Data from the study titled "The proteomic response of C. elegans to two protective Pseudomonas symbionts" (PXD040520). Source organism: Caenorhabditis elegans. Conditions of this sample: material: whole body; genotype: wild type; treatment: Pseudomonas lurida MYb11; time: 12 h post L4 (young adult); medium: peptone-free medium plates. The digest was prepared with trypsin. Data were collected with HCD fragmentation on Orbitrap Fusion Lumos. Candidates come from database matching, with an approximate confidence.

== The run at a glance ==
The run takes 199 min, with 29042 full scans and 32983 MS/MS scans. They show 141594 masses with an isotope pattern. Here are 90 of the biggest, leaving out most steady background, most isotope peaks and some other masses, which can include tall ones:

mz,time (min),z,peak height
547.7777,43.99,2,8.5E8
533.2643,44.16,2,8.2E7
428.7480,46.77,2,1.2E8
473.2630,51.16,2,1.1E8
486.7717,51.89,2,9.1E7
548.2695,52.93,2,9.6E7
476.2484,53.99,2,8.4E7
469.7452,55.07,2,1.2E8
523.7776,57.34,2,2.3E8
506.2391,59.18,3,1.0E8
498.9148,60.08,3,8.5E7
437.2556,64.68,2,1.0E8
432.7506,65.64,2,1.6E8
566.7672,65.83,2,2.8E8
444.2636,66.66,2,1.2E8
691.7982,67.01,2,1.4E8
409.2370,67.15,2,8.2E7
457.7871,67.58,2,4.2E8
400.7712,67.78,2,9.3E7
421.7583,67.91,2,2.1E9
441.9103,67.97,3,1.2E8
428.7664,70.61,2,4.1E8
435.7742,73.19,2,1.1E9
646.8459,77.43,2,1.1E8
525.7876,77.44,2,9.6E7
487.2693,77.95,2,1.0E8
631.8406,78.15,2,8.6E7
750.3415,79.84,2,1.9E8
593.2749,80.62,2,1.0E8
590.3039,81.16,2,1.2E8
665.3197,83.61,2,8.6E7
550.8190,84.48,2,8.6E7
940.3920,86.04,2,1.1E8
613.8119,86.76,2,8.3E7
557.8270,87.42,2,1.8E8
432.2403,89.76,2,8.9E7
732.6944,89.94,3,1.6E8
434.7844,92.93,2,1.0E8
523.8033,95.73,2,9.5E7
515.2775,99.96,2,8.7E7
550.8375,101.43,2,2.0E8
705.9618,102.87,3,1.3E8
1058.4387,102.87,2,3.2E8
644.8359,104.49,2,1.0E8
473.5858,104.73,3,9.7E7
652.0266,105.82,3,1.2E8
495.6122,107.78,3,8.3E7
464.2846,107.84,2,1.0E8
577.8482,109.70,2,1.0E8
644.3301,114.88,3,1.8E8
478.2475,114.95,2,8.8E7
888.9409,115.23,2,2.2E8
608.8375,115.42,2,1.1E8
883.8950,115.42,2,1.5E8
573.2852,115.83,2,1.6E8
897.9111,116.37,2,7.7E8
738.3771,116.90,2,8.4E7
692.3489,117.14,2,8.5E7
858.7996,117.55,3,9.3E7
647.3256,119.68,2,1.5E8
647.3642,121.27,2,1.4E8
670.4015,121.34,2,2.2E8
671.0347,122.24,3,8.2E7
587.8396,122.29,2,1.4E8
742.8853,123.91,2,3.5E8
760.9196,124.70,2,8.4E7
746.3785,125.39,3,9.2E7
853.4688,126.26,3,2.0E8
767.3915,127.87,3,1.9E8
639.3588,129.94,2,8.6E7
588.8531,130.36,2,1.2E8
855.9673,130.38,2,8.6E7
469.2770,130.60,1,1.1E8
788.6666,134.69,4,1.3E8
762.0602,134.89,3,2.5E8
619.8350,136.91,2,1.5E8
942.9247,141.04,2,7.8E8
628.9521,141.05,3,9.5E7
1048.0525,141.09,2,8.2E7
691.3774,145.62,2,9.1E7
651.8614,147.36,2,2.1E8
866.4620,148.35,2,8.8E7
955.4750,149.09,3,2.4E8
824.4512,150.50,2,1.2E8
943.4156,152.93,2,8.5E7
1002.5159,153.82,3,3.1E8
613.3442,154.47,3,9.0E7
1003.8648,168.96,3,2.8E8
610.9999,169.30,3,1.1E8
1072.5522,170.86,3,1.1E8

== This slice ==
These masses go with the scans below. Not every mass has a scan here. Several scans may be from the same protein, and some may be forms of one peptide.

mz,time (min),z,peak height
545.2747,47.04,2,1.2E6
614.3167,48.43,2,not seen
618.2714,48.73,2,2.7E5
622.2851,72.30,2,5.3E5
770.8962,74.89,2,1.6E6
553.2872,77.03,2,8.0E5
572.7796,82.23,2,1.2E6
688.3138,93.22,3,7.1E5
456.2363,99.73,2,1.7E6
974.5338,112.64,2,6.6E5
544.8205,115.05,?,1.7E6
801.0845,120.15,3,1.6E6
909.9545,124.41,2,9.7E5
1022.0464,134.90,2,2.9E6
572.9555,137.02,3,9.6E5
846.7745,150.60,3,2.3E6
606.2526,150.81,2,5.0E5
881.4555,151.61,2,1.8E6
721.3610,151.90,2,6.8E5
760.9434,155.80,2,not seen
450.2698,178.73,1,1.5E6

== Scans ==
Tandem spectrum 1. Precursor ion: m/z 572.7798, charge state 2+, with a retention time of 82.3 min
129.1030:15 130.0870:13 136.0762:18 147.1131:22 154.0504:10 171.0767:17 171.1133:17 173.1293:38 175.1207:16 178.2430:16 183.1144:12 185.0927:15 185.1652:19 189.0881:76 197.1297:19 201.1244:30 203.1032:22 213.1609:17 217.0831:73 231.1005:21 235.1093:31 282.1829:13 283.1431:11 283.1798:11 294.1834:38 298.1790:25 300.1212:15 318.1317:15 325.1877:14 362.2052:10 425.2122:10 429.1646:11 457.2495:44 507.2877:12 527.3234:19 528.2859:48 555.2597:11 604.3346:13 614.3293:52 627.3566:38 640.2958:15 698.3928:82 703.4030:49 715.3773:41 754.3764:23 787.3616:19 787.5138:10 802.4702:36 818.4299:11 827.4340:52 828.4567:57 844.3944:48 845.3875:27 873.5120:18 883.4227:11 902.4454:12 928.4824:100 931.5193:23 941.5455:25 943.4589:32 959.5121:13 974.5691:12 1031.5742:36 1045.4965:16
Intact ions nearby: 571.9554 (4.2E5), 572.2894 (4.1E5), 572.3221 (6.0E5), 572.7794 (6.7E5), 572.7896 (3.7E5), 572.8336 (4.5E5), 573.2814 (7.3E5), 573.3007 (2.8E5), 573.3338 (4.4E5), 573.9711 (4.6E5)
Assignment: SETEAVAYFK (near certain)
Marked peaks: y8 at 928.4824; y6 at 698.3928; a2 at 189.0881; b2 at 217.0831; y7 at 827.4340; y4 at 528.2859; y3 at 457.2495; y5 at 627.3566; y2 at 294.1834; y1 at 147.1131; Imm-Y at 136.0762; b3-H2O at 300.1212; b3 at 318.1317; y1-H2O at 129.1030; y1-NH3 at 130.0870; b4-H2O at 429.1646

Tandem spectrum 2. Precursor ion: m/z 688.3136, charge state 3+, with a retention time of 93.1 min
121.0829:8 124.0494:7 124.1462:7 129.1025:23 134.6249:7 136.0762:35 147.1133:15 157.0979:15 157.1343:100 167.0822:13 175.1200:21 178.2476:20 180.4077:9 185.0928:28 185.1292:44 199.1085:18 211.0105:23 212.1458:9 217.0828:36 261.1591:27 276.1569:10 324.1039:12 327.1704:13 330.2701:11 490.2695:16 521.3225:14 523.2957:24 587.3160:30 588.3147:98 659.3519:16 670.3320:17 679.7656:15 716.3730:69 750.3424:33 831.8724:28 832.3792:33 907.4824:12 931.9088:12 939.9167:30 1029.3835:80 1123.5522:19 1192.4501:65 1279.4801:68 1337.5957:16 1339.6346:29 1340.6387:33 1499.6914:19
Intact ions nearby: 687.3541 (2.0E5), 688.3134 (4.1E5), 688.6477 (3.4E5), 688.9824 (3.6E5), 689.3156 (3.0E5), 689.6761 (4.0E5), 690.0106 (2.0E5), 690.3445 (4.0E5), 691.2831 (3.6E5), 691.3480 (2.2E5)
Assignment: AISEYC(cam)TDDTEKEFLNK (near certain)
Marked peaks: a2 at 157.1343; b2 at 185.1292; Imm-Y at 136.0762; y13^2 iso1 at 832.3792; y11 iso1 at 1340.6387; y12^2 at 750.3424; y15^2 at 939.9167; y11 at 1339.6346; y13^2 at 831.8724; y2 at 261.1591; y1-H2O at 129.1025; y12 at 1499.6914; y9 at 1123.5522; y11^2 at 670.3320; y1 at 147.1133; y7 at 907.4824

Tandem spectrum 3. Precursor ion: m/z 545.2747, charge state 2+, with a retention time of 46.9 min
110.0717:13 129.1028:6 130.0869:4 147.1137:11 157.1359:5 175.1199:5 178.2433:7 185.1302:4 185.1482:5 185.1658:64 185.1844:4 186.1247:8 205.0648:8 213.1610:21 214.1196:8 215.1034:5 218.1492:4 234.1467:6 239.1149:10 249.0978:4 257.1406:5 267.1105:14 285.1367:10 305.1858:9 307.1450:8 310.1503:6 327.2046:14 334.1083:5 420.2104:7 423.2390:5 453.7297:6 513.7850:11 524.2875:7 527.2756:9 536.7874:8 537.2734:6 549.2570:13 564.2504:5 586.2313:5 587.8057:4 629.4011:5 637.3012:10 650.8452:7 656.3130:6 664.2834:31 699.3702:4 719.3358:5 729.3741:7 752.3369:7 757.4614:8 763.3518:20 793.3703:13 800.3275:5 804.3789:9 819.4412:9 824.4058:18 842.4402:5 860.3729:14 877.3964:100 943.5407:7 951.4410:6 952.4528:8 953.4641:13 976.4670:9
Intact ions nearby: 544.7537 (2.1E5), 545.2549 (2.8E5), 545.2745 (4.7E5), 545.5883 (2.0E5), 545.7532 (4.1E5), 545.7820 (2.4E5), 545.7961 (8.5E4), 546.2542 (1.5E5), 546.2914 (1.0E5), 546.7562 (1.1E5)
Assignment: LVNVDEDASK (near certain)
Marked peaks: y8 at 877.3964; a2 at 185.1658; y6 at 664.2834; b2 at 213.1610; y7 at 763.3518; y8-NH3 at 860.3729; b3 at 327.2046; y5 at 549.2570; y1 at 147.1137; y9 at 976.4670; y3 at 305.1858; int(VN-CO) at 186.1247; int(VN) at 214.1196; y4 at 420.2104; y2 at 234.1467; y1-H2O at 129.1028; int(VD) at 215.1034; y1-NH3 at 130.0869

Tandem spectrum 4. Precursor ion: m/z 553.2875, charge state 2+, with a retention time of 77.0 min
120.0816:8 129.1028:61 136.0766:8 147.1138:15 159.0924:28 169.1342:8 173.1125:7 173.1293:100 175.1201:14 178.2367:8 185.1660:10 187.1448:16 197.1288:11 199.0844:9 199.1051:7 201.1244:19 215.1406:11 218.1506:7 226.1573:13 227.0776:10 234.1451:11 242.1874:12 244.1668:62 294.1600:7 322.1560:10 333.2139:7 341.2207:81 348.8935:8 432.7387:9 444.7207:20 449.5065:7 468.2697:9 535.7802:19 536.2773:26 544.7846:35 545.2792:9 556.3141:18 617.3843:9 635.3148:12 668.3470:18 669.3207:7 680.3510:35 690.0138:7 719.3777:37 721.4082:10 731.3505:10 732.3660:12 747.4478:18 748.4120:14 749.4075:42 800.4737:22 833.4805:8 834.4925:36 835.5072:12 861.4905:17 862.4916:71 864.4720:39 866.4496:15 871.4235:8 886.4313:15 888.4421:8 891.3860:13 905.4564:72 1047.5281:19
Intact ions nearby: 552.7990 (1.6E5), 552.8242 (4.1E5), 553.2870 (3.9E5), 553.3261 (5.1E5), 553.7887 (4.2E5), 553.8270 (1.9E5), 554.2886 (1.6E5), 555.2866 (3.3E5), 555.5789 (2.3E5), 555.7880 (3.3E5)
Assignment: TVWYTNPPK (near certain)
Marked peaks: a2 at 173.1293; y3 at 341.2207; y7 at 905.4564; y2 at 244.1668; y1-H2O at 129.1028; y6 at 719.3777; parent-NH3^2 at 544.7846; Imm-W at 159.0924; y7-NH3^2 at 444.7207; b2 at 201.1244; y5 at 556.3141; y1 at 147.1138; y2-H2O at 226.1573; Imm-Y at 136.0766

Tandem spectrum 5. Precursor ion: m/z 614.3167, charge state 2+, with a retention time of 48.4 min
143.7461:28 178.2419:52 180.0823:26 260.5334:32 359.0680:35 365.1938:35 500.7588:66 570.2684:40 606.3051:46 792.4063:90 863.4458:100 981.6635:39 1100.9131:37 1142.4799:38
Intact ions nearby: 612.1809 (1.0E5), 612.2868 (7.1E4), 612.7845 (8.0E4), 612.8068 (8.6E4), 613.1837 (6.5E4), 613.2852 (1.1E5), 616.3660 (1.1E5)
Assignment: LNHASLVTGC(cam)R (very likely)
Marked peaks: y8 at 863.4458; y7 at 792.4063; y9^2 at 500.7588; b3 at 365.1938

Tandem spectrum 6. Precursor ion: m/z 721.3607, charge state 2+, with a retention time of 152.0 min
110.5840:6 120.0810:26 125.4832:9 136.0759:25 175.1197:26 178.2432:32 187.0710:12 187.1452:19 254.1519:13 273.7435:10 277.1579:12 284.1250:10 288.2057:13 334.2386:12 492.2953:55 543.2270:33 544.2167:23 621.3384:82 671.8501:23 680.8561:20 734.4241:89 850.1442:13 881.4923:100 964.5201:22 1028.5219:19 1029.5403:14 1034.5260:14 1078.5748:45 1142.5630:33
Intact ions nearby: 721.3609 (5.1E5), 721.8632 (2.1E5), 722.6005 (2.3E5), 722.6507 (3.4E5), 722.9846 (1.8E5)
Assignment: EGINM(ox)FLEGFIR (near certain)
Marked peaks: y7 at 881.4923; y6 at 734.4241; y5 at 621.3384; y4 at 492.2953; y9-CH4SO at 1078.5748; b5-H2O at 543.2270; y9 at 1142.5630; Imm-F at 120.0810; y1 at 175.1197; y8 at 1028.5219; y2 at 288.2057; b2 at 187.0710

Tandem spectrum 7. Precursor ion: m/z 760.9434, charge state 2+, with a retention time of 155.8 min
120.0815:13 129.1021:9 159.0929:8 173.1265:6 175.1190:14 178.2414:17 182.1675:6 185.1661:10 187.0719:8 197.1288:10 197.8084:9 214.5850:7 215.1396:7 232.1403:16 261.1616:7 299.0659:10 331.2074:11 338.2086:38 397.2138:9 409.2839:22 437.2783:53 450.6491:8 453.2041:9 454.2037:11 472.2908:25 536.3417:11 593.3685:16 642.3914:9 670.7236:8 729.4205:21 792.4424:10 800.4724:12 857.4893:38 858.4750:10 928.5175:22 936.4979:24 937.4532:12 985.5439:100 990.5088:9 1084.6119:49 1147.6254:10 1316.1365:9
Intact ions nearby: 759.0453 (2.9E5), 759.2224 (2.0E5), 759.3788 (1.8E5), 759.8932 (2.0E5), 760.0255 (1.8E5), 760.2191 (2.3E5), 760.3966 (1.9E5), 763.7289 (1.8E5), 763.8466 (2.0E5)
Assignment: (pyro)-QLLVVGAGASGLPSIR (near certain)
Marked peaks: y11 at 985.5439; b4 at 437.2783; y12 at 1084.6119; b3 at 338.2086; y9 at 857.4893; y4 at 472.2908; b11 at 936.4979; y10 at 928.5175; a4 at 409.2839; y7 at 729.4205; b6 at 593.3685; y1 at 175.1190; y8 at 800.4724; b5 at 536.3417; a2 at 197.1288; y6 at 642.3914

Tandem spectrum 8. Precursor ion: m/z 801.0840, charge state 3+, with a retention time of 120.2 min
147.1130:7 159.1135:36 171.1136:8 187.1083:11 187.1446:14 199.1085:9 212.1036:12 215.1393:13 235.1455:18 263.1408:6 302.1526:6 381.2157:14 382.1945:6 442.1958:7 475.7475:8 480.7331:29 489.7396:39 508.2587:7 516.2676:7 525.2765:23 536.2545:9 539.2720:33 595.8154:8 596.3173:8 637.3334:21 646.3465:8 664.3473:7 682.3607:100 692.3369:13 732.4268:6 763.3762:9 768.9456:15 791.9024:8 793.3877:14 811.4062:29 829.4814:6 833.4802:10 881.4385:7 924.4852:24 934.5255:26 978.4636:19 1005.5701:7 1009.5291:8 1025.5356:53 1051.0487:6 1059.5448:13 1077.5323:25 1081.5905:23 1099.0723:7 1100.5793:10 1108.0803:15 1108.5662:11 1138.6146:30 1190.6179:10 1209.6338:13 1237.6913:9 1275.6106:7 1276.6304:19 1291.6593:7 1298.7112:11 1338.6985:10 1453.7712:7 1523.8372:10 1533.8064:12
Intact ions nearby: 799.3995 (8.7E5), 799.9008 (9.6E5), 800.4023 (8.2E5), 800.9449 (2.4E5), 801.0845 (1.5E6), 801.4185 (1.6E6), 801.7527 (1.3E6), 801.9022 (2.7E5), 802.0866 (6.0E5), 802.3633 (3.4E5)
Assignment: SVPTGGELHASQVLTIEPGFYAK (very likely)
Marked peaks: y6 at 682.3607; y9 at 1025.5356; a2 at 159.1135; y10 at 1138.6146; y7 at 811.4062; y8 at 924.4852; y21^2 at 1108.0803; y3 at 381.2157; y7-H2O at 793.3877; y20^2 at 1059.5448; b2 at 187.1083; y14 at 1523.8372; int(PGFYA) at 536.2545; y11 at 1237.6913; int(PTGGE) at 442.1958; y21-H2O^2 at 1099.0723; y1 at 147.1130; int(PGF) at 302.1526; y20-NH3^2 at 1051.0487

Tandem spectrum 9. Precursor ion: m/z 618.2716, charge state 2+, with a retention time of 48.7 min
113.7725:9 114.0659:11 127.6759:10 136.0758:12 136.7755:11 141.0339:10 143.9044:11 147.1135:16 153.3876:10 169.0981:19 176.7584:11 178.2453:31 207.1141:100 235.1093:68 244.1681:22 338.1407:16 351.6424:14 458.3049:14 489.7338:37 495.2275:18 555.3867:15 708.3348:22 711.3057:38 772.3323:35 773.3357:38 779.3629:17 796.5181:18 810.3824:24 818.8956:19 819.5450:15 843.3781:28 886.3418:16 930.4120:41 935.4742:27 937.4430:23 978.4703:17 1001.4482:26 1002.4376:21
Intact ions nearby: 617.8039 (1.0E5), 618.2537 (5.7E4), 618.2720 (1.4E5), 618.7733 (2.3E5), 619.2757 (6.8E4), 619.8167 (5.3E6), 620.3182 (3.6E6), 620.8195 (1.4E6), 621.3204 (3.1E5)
Assignment: SFASAGGYM(ox)GGSK (near certain)
Marked peaks: a2 at 207.1141; b2 at 235.1093; y10 at 930.4120; y8 at 772.3323; y9 at 843.3781; y11 at 1001.4482; y11-CH4SO at 937.4430; y8-CH4SO at 708.3348; y5 at 495.2275; y1 at 147.1135; Imm-Y at 136.0758

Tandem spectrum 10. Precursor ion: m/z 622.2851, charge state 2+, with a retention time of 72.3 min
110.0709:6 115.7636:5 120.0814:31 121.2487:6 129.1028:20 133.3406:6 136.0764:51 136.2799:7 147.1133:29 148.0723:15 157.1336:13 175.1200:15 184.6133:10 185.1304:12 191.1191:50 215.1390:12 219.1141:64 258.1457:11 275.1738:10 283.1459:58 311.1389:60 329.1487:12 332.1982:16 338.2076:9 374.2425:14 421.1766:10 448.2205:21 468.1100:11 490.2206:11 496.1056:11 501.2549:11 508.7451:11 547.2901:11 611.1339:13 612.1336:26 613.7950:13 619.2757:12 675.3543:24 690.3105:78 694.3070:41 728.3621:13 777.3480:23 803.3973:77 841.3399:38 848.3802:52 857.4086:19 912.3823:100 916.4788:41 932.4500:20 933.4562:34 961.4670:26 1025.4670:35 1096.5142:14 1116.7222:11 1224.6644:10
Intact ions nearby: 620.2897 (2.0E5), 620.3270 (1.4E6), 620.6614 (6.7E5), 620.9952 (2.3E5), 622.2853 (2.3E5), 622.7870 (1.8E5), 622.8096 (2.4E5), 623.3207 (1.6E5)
Assignment: FAIAM(ox)C(cam)C(cam)VQK (near certain)
Marked peaks: y7 at 912.3823; b2 at 219.1141; y7-CH4SO at 848.3802; a2 at 191.1191; y5 at 694.3070; y6 at 841.3399; y8 at 1025.4670; Imm-F at 120.0814; y1 at 147.1133; y8-CH4SO at 961.4670; y6-CH4SO at 777.3480; y1-H2O at 129.1028; b3 at 332.1982; y9 at 1096.5142; y3 at 374.2425; y2-NH3 at 258.1457; int(M(ox)C(cam)C(cam)) at 468.1100; y6^2 at 421.1766; y2 at 275.1738
Likely also present: EAQLLAEEADR [z=2] - y1 at 175.1200; b3 at 329.1487; y5 at 619.2757; y6 at 690.3105; y7 at 803.3973; y8 at 916.4788

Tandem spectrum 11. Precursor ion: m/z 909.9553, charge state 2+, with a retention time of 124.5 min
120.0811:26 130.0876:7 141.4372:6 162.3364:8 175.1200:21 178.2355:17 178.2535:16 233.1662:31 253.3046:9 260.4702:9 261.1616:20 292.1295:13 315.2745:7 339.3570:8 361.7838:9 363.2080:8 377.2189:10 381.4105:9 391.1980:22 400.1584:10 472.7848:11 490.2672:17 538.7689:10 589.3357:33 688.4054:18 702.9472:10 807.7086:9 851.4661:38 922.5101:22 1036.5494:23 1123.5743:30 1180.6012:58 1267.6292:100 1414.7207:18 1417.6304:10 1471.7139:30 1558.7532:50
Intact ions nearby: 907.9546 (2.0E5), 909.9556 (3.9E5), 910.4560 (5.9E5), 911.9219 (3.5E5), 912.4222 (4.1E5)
Assignment: FLSGFSGSNAYVVVTDR (near certain)
Marked peaks: y12 at 1267.6292; y11 at 1180.6012; y15 at 1558.7532; y7 at 851.4661; y5 at 589.3357; a2 at 233.1662; y14 at 1471.7139; y10 at 1123.5743; Imm-F at 120.0811; y9 at 1036.5494; y3 at 391.1980; y8 at 922.5101; y1 at 175.1200; b2 at 261.1616; y13 at 1414.7207; y6 at 688.4054; y4 at 490.2672; int(SGF) at 292.1295

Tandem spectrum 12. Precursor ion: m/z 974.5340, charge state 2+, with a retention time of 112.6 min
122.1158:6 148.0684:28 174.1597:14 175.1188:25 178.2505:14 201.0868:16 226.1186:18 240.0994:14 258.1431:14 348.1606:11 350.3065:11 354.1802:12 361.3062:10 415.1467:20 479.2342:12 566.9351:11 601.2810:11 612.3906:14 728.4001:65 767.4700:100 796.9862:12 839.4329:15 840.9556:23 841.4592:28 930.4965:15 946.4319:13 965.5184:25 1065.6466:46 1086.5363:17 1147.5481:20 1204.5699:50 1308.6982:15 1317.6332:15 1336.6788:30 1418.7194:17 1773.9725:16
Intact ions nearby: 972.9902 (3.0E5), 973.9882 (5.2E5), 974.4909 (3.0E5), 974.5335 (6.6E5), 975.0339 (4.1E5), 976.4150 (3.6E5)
Assignment: (pyro)-QSTDVVNRPISGVPGAIVR (toss-up)
Marked peaks: y15^2 at 767.4700; y11 at 1065.6466; b13 at 1336.6788; y1 at 175.1188; parent-H2O^2 at 965.5184; b4 at 415.1467; int(PGA) at 226.1186; b18 at 1773.9725; a13 at 1308.6982; y6 at 612.3906

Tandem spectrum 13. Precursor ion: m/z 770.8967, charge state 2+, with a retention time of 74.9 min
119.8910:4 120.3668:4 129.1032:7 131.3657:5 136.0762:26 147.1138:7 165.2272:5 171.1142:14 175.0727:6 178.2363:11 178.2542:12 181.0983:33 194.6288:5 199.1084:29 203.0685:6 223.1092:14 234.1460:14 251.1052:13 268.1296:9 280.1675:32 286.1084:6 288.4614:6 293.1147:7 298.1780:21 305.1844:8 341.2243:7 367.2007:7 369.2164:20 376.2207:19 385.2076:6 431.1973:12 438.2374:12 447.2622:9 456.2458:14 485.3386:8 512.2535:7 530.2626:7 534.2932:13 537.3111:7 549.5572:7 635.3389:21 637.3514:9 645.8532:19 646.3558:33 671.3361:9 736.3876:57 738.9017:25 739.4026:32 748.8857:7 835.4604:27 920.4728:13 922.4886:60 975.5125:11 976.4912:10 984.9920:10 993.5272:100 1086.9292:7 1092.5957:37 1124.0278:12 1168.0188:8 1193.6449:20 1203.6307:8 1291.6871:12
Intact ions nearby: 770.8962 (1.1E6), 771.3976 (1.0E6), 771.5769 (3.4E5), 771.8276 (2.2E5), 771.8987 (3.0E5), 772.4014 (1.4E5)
Assignment: YSPTVASVTTSAAASK (near certain)
Marked peaks: y11 at 993.5272; y10 at 922.4886; y8 at 736.3876; y12 at 1092.5957; int(PT-H2O) at 181.0983; int(PTV-H2O) at 280.1675; int(PT) at 199.1084; y9 at 835.4604; Imm-Y at 136.0762; y7 at 635.3389; int(PTV) at 298.1780; y13 at 1193.6449; int(PTVA) at 369.2164; y4 at 376.2207; y14^2 at 645.8532; y2 at 234.1460; int(VA) at 171.1142; a2 at 223.1092; int(PTVAS) at 456.2458; b2 at 251.1052; y6 at 534.2932; b4-H2O at 431.1973; y11-H2O at 975.5125; y11-NH3 at 976.4912; y5 at 447.2622; y3 at 305.1844; y1 at 147.1138; y1-H2O at 129.1032; b5-H2O at 530.2626; int(SPTV) at 385.2076

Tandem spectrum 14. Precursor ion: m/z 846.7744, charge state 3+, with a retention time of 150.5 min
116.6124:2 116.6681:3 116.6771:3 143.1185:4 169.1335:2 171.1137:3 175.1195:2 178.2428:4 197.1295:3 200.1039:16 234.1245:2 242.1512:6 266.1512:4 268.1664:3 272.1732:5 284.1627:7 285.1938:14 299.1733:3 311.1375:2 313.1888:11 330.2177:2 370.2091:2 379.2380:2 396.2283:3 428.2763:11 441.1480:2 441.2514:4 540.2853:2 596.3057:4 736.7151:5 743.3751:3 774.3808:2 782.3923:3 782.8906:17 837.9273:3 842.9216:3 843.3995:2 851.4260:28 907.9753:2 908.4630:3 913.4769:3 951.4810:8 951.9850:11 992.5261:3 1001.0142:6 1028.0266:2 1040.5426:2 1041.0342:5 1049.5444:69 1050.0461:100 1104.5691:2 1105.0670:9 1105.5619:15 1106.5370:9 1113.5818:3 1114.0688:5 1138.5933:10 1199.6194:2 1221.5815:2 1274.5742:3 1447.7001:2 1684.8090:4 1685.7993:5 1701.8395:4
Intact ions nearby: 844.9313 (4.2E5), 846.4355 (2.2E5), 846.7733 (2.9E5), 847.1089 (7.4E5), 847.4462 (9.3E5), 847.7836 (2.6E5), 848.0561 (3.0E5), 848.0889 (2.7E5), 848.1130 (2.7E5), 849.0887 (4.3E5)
Assignment: AAGLQPVSIPGNLVDEFWTDRPR (near certain)
Marked peaks: y18^2 iso1 at 1050.0461; y18^2 at 1049.5444; y14^2 at 851.4260; b3 at 200.1039; y19-NH3^2 iso1 at 1105.5619; a4 at 285.1938; y16^2 iso1 at 951.9850; y3 at 428.2763; b4 at 313.1888; y8 at 1106.5370; y19-NH3^2 at 1105.0670; y16^2 at 951.4810; int(PVS) at 284.1627; int(LQ) at 242.1512; y17^2 at 1001.0142; y18-NH3^2 at 1041.0342; y14-NH3 iso1 at 1685.7993; y2 at 272.1732; int(PGNLVD) at 596.3057; int(GL-CO) at 143.1185; int(PVS-H2O) at 266.1512; b5 at 441.2514; y14-NH3 at 1684.8090; y14 at 1701.8395; int(GLQ) at 299.1733; int(GLQP) at 396.2283; int(PV) at 197.1295; y14-NH3^2 at 842.9216; y19^2 at 1113.5818; int(GL) at 171.1137; int(IPG) at 268.1664; int(AGLQ) at 370.2091; y18-H2O^2 at 1040.5426; y9 at 1221.5815; y12^2 at 774.3808; int(PV-CO) at 169.1335; y15^2 at 907.9753; y1 at 175.1195; y19-H2O^2 at 1104.5691

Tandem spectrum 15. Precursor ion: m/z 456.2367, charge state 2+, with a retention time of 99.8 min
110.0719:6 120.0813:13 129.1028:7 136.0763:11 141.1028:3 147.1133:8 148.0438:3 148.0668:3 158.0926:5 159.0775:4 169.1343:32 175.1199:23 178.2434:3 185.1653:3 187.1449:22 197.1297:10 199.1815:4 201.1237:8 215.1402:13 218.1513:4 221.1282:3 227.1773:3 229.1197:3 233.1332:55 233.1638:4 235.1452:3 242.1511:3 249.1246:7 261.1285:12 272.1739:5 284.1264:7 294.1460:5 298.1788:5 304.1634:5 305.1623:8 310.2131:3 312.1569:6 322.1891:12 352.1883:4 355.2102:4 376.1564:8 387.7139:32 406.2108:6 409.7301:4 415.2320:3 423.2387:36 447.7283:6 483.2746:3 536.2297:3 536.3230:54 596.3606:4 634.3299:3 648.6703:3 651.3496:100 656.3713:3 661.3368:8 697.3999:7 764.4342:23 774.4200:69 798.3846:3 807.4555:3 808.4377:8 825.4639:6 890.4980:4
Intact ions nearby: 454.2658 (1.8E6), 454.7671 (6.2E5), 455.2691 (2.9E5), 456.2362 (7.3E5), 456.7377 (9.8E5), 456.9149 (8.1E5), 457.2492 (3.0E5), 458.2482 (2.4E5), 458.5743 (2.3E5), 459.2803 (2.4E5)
Assignment: M(ox)LDITFR (near certain)
Marked peaks: y5 at 651.3496; a2 at 233.1332; y4 at 536.3230; y3 at 423.2387; y6 at 764.4342; y1 at 175.1199; int(IT-CO) at 187.1449; int(IT) at 215.1402; Imm-F at 120.0813; b2 at 261.1285; y2 at 322.1891; b2-CH4SO at 197.1297; y2-NH3 at 305.1623; int(LD-CO) at 201.1237; b3 at 376.1564; int(TF) at 249.1246; b3-CH4SO at 312.1569; y3-NH3 at 406.2108; parent-NH3^2 at 447.7283; y1-NH3 at 158.0926; y5-NH3 at 634.3299; int(LD) at 229.1197; int(TF-CO) at 221.1282

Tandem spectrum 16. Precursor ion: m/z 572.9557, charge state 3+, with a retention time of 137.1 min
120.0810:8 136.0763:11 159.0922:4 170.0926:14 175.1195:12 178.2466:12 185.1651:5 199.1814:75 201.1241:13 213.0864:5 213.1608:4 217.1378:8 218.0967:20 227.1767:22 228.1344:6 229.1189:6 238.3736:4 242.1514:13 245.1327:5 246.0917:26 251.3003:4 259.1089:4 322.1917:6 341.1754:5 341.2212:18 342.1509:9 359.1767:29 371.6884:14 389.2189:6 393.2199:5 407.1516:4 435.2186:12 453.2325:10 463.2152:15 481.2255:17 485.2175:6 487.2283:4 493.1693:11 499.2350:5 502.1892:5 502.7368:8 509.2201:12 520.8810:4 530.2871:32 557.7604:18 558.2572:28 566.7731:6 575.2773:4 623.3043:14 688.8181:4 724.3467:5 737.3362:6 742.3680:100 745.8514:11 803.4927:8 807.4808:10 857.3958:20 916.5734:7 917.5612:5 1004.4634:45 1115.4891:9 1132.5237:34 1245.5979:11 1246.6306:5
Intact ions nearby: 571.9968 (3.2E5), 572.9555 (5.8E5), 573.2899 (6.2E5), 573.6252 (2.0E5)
Assignment: LINMLQFDPDHAFR (near certain)
Marked peaks: y6 at 742.3680; a2 at 199.1814; y8 at 1004.4634; y9 at 1132.5237; y4 at 530.2871; int(INM) at 359.1767; y9-NH3^2 at 558.2572; int(NM) at 246.0917; b2 at 227.1767; int(NM-CO) at 218.0967; y7 at 857.3958; y9-H2O^2 at 557.7604; b3 at 341.2212; y10^2 at 623.3043; y6^2 at 371.6884; int(LQ) at 242.1514; y1 at 175.1195; y12^2 at 745.8514; y10 at 1245.5979; y9-NH3 at 1115.4891; y8^2 at 502.7368; Imm-F at 120.0810; int(ML-CO) at 217.1378; y12-NH3^2 at 737.3362; y2 at 322.1917; int(IN) at 228.1344; y9^2 at 566.7731; int(LQF) at 389.2189; int(DP) at 213.0864; int(ML) at 245.1327

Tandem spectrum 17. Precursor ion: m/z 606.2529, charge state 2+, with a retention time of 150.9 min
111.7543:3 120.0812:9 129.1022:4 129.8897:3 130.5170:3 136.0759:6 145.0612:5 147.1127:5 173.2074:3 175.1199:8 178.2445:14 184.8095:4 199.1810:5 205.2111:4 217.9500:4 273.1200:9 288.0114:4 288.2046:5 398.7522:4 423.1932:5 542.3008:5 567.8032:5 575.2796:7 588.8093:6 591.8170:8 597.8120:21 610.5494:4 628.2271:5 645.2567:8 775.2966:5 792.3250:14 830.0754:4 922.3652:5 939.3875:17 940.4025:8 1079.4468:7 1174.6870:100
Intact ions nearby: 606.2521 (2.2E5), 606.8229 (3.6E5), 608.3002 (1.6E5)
Assignment: SGQFFFLDDN, carrying a sodium ion in place of a proton (+21.982 Da) at an undetermined site (very likely)
Marked peaks: y7 at 939.3875; y6 at 792.3250; b3 at 273.1200; Imm-F at 120.0812; y5 at 645.2567; b9 at 1079.4468; y7-NH3 at 922.3652; y6-NH3 at 775.2966; b2 at 145.0612; y5-NH3 at 628.2271

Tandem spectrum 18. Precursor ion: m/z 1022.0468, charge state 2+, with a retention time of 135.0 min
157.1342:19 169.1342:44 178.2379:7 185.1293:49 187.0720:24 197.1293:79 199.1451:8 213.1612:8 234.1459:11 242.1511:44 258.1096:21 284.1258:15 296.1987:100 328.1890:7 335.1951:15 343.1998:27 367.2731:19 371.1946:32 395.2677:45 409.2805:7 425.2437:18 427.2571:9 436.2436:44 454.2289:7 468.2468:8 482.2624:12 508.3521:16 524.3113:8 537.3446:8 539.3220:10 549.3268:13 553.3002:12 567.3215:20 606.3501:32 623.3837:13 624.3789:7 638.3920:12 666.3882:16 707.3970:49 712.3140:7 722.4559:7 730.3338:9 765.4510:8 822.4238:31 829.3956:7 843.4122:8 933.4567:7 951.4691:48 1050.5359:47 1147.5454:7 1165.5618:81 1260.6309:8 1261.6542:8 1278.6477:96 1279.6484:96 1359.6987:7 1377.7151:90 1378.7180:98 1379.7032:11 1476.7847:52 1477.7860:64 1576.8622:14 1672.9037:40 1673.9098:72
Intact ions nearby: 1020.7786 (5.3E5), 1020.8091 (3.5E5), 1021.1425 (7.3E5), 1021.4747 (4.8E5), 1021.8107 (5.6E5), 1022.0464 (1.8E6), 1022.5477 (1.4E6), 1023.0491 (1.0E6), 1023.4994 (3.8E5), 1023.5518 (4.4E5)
Assignment: LAGEPVVVLDVEDTGLTTSK (near certain)
Marked peaks: int(PVV) at 296.1987; y13 iso1 at 1378.7180; y12 iso1 at 1279.6484; y12 at 1278.6477; y13 at 1377.7151; y11 at 1165.5618; int(PV) at 197.1293; y16 iso1 at 1673.9098; y14 iso1 at 1477.7860; y14 at 1476.7847; y7 at 707.3970; b2 at 185.1293; y9 at 951.4691; y10 at 1050.5359; int(PVVV) at 395.2677; b3 at 242.1511; y4 at 436.2436; int(PV-CO) at 169.1342; y16 at 1672.9037; b4 at 371.1946; y6 at 606.3501; y8 at 822.4238; a4 at 343.1998; int(GE) at 187.0720; int(AGE) at 258.1096; b6 at 567.3215; a2 at 157.1342; int(EPVV) at 425.2437; b7 at 666.3882; int(PVVVL) at 508.3521; int(GEP) at 284.1258; y3 at 335.1951; int(PVVVLD) at 623.3837; y5 at 549.3268; a7 at 638.3920; y2 at 234.1459; a6 at 539.3220; int(VVLD) at 427.2571; b8 at 765.4510; int(VV) at 199.1451; y12-H2O at 1260.6309; b5 at 468.2468; int(VL) at 213.1612; y13-H2O at 1359.6987; y9-H2O at 933.4567; int(VLD) at 328.1890; y11-H2O at 1147.5454

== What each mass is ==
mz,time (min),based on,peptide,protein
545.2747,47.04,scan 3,LVNVDEDASK,emb-8
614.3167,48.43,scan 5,LNHASLVTGC(cam)R,sptl-3
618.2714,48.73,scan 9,SFASAGGYM(ox)GGSK,sptl-3
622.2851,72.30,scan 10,FAIAM(ox)C(cam)C(cam)VQK,abce-1
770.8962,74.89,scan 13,YSPTVASVTTSAAASK,emb-8
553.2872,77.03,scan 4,TVWYTNPPK,app-1
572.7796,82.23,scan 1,SETEAVAYFK,emb-8
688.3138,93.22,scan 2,AISEYC(cam)TDDTEKEFLNK,emb-8
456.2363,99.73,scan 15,M(ox)LDITFR,abce-1
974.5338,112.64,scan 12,(pyro)-QSTDVVNRPISGVPGAIVR (uncertain),"sptl-3, if the peptide is right"
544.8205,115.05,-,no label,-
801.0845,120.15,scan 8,SVPTGGELHASQVLTIEPGFYAK,app-1
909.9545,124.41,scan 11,FLSGFSGSNAYVVVTDR,app-1
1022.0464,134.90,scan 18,LAGEPVVVLDVEDTGLTTSK,app-1
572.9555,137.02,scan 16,LINMLQFDPDHAFR,emb-8
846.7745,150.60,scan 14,AAGLQPVSIPGNLVDEFWTDRPR,app-1
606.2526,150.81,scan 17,"SGQFFFLDDN, carrying a sodium ion in place of a proton (+21.982 Da) at an undetermined site",abce-1
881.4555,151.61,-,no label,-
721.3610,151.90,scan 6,EGINM(ox)FLEGFIR,abce-1
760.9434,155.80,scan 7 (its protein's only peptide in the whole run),(pyro)-QLLVVGAGASGLPSIR,fmo-5 (rests on one peptide)
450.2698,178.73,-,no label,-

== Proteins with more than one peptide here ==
- Scans 1, 2, 3, 13 and 16: 5 peptides of NADPH--cytochrome P450 reductase (emb-8, Q09590). These scans cover residues 42-57, 326-349, 380-396 and 639-648 of its 662 residues.
- Scans 4, 8, 11, 14 and 18: 5 peptides of Xaa-Pro aminopeptidase app-1 (app-1, O44750). These scans cover residues 53-69, 140-182, 428-436 and 506-528 of its 616 residues.
- Scans 5 and 9: 2 peptides of Serine palmitoyltransferase 3 (sptl-3, Q9XVI6). These scans cover residues 227-237 and 346-358 of its 512 residues. Scan 12 may belong here too.
- Scans 6, 10, 15 and 17: 4 peptides of ABC transporter, class E (abce-1, Q9U2K8). These scans cover residues 236-245, 318-329, 571-577 and 601-610 of its 610 residues.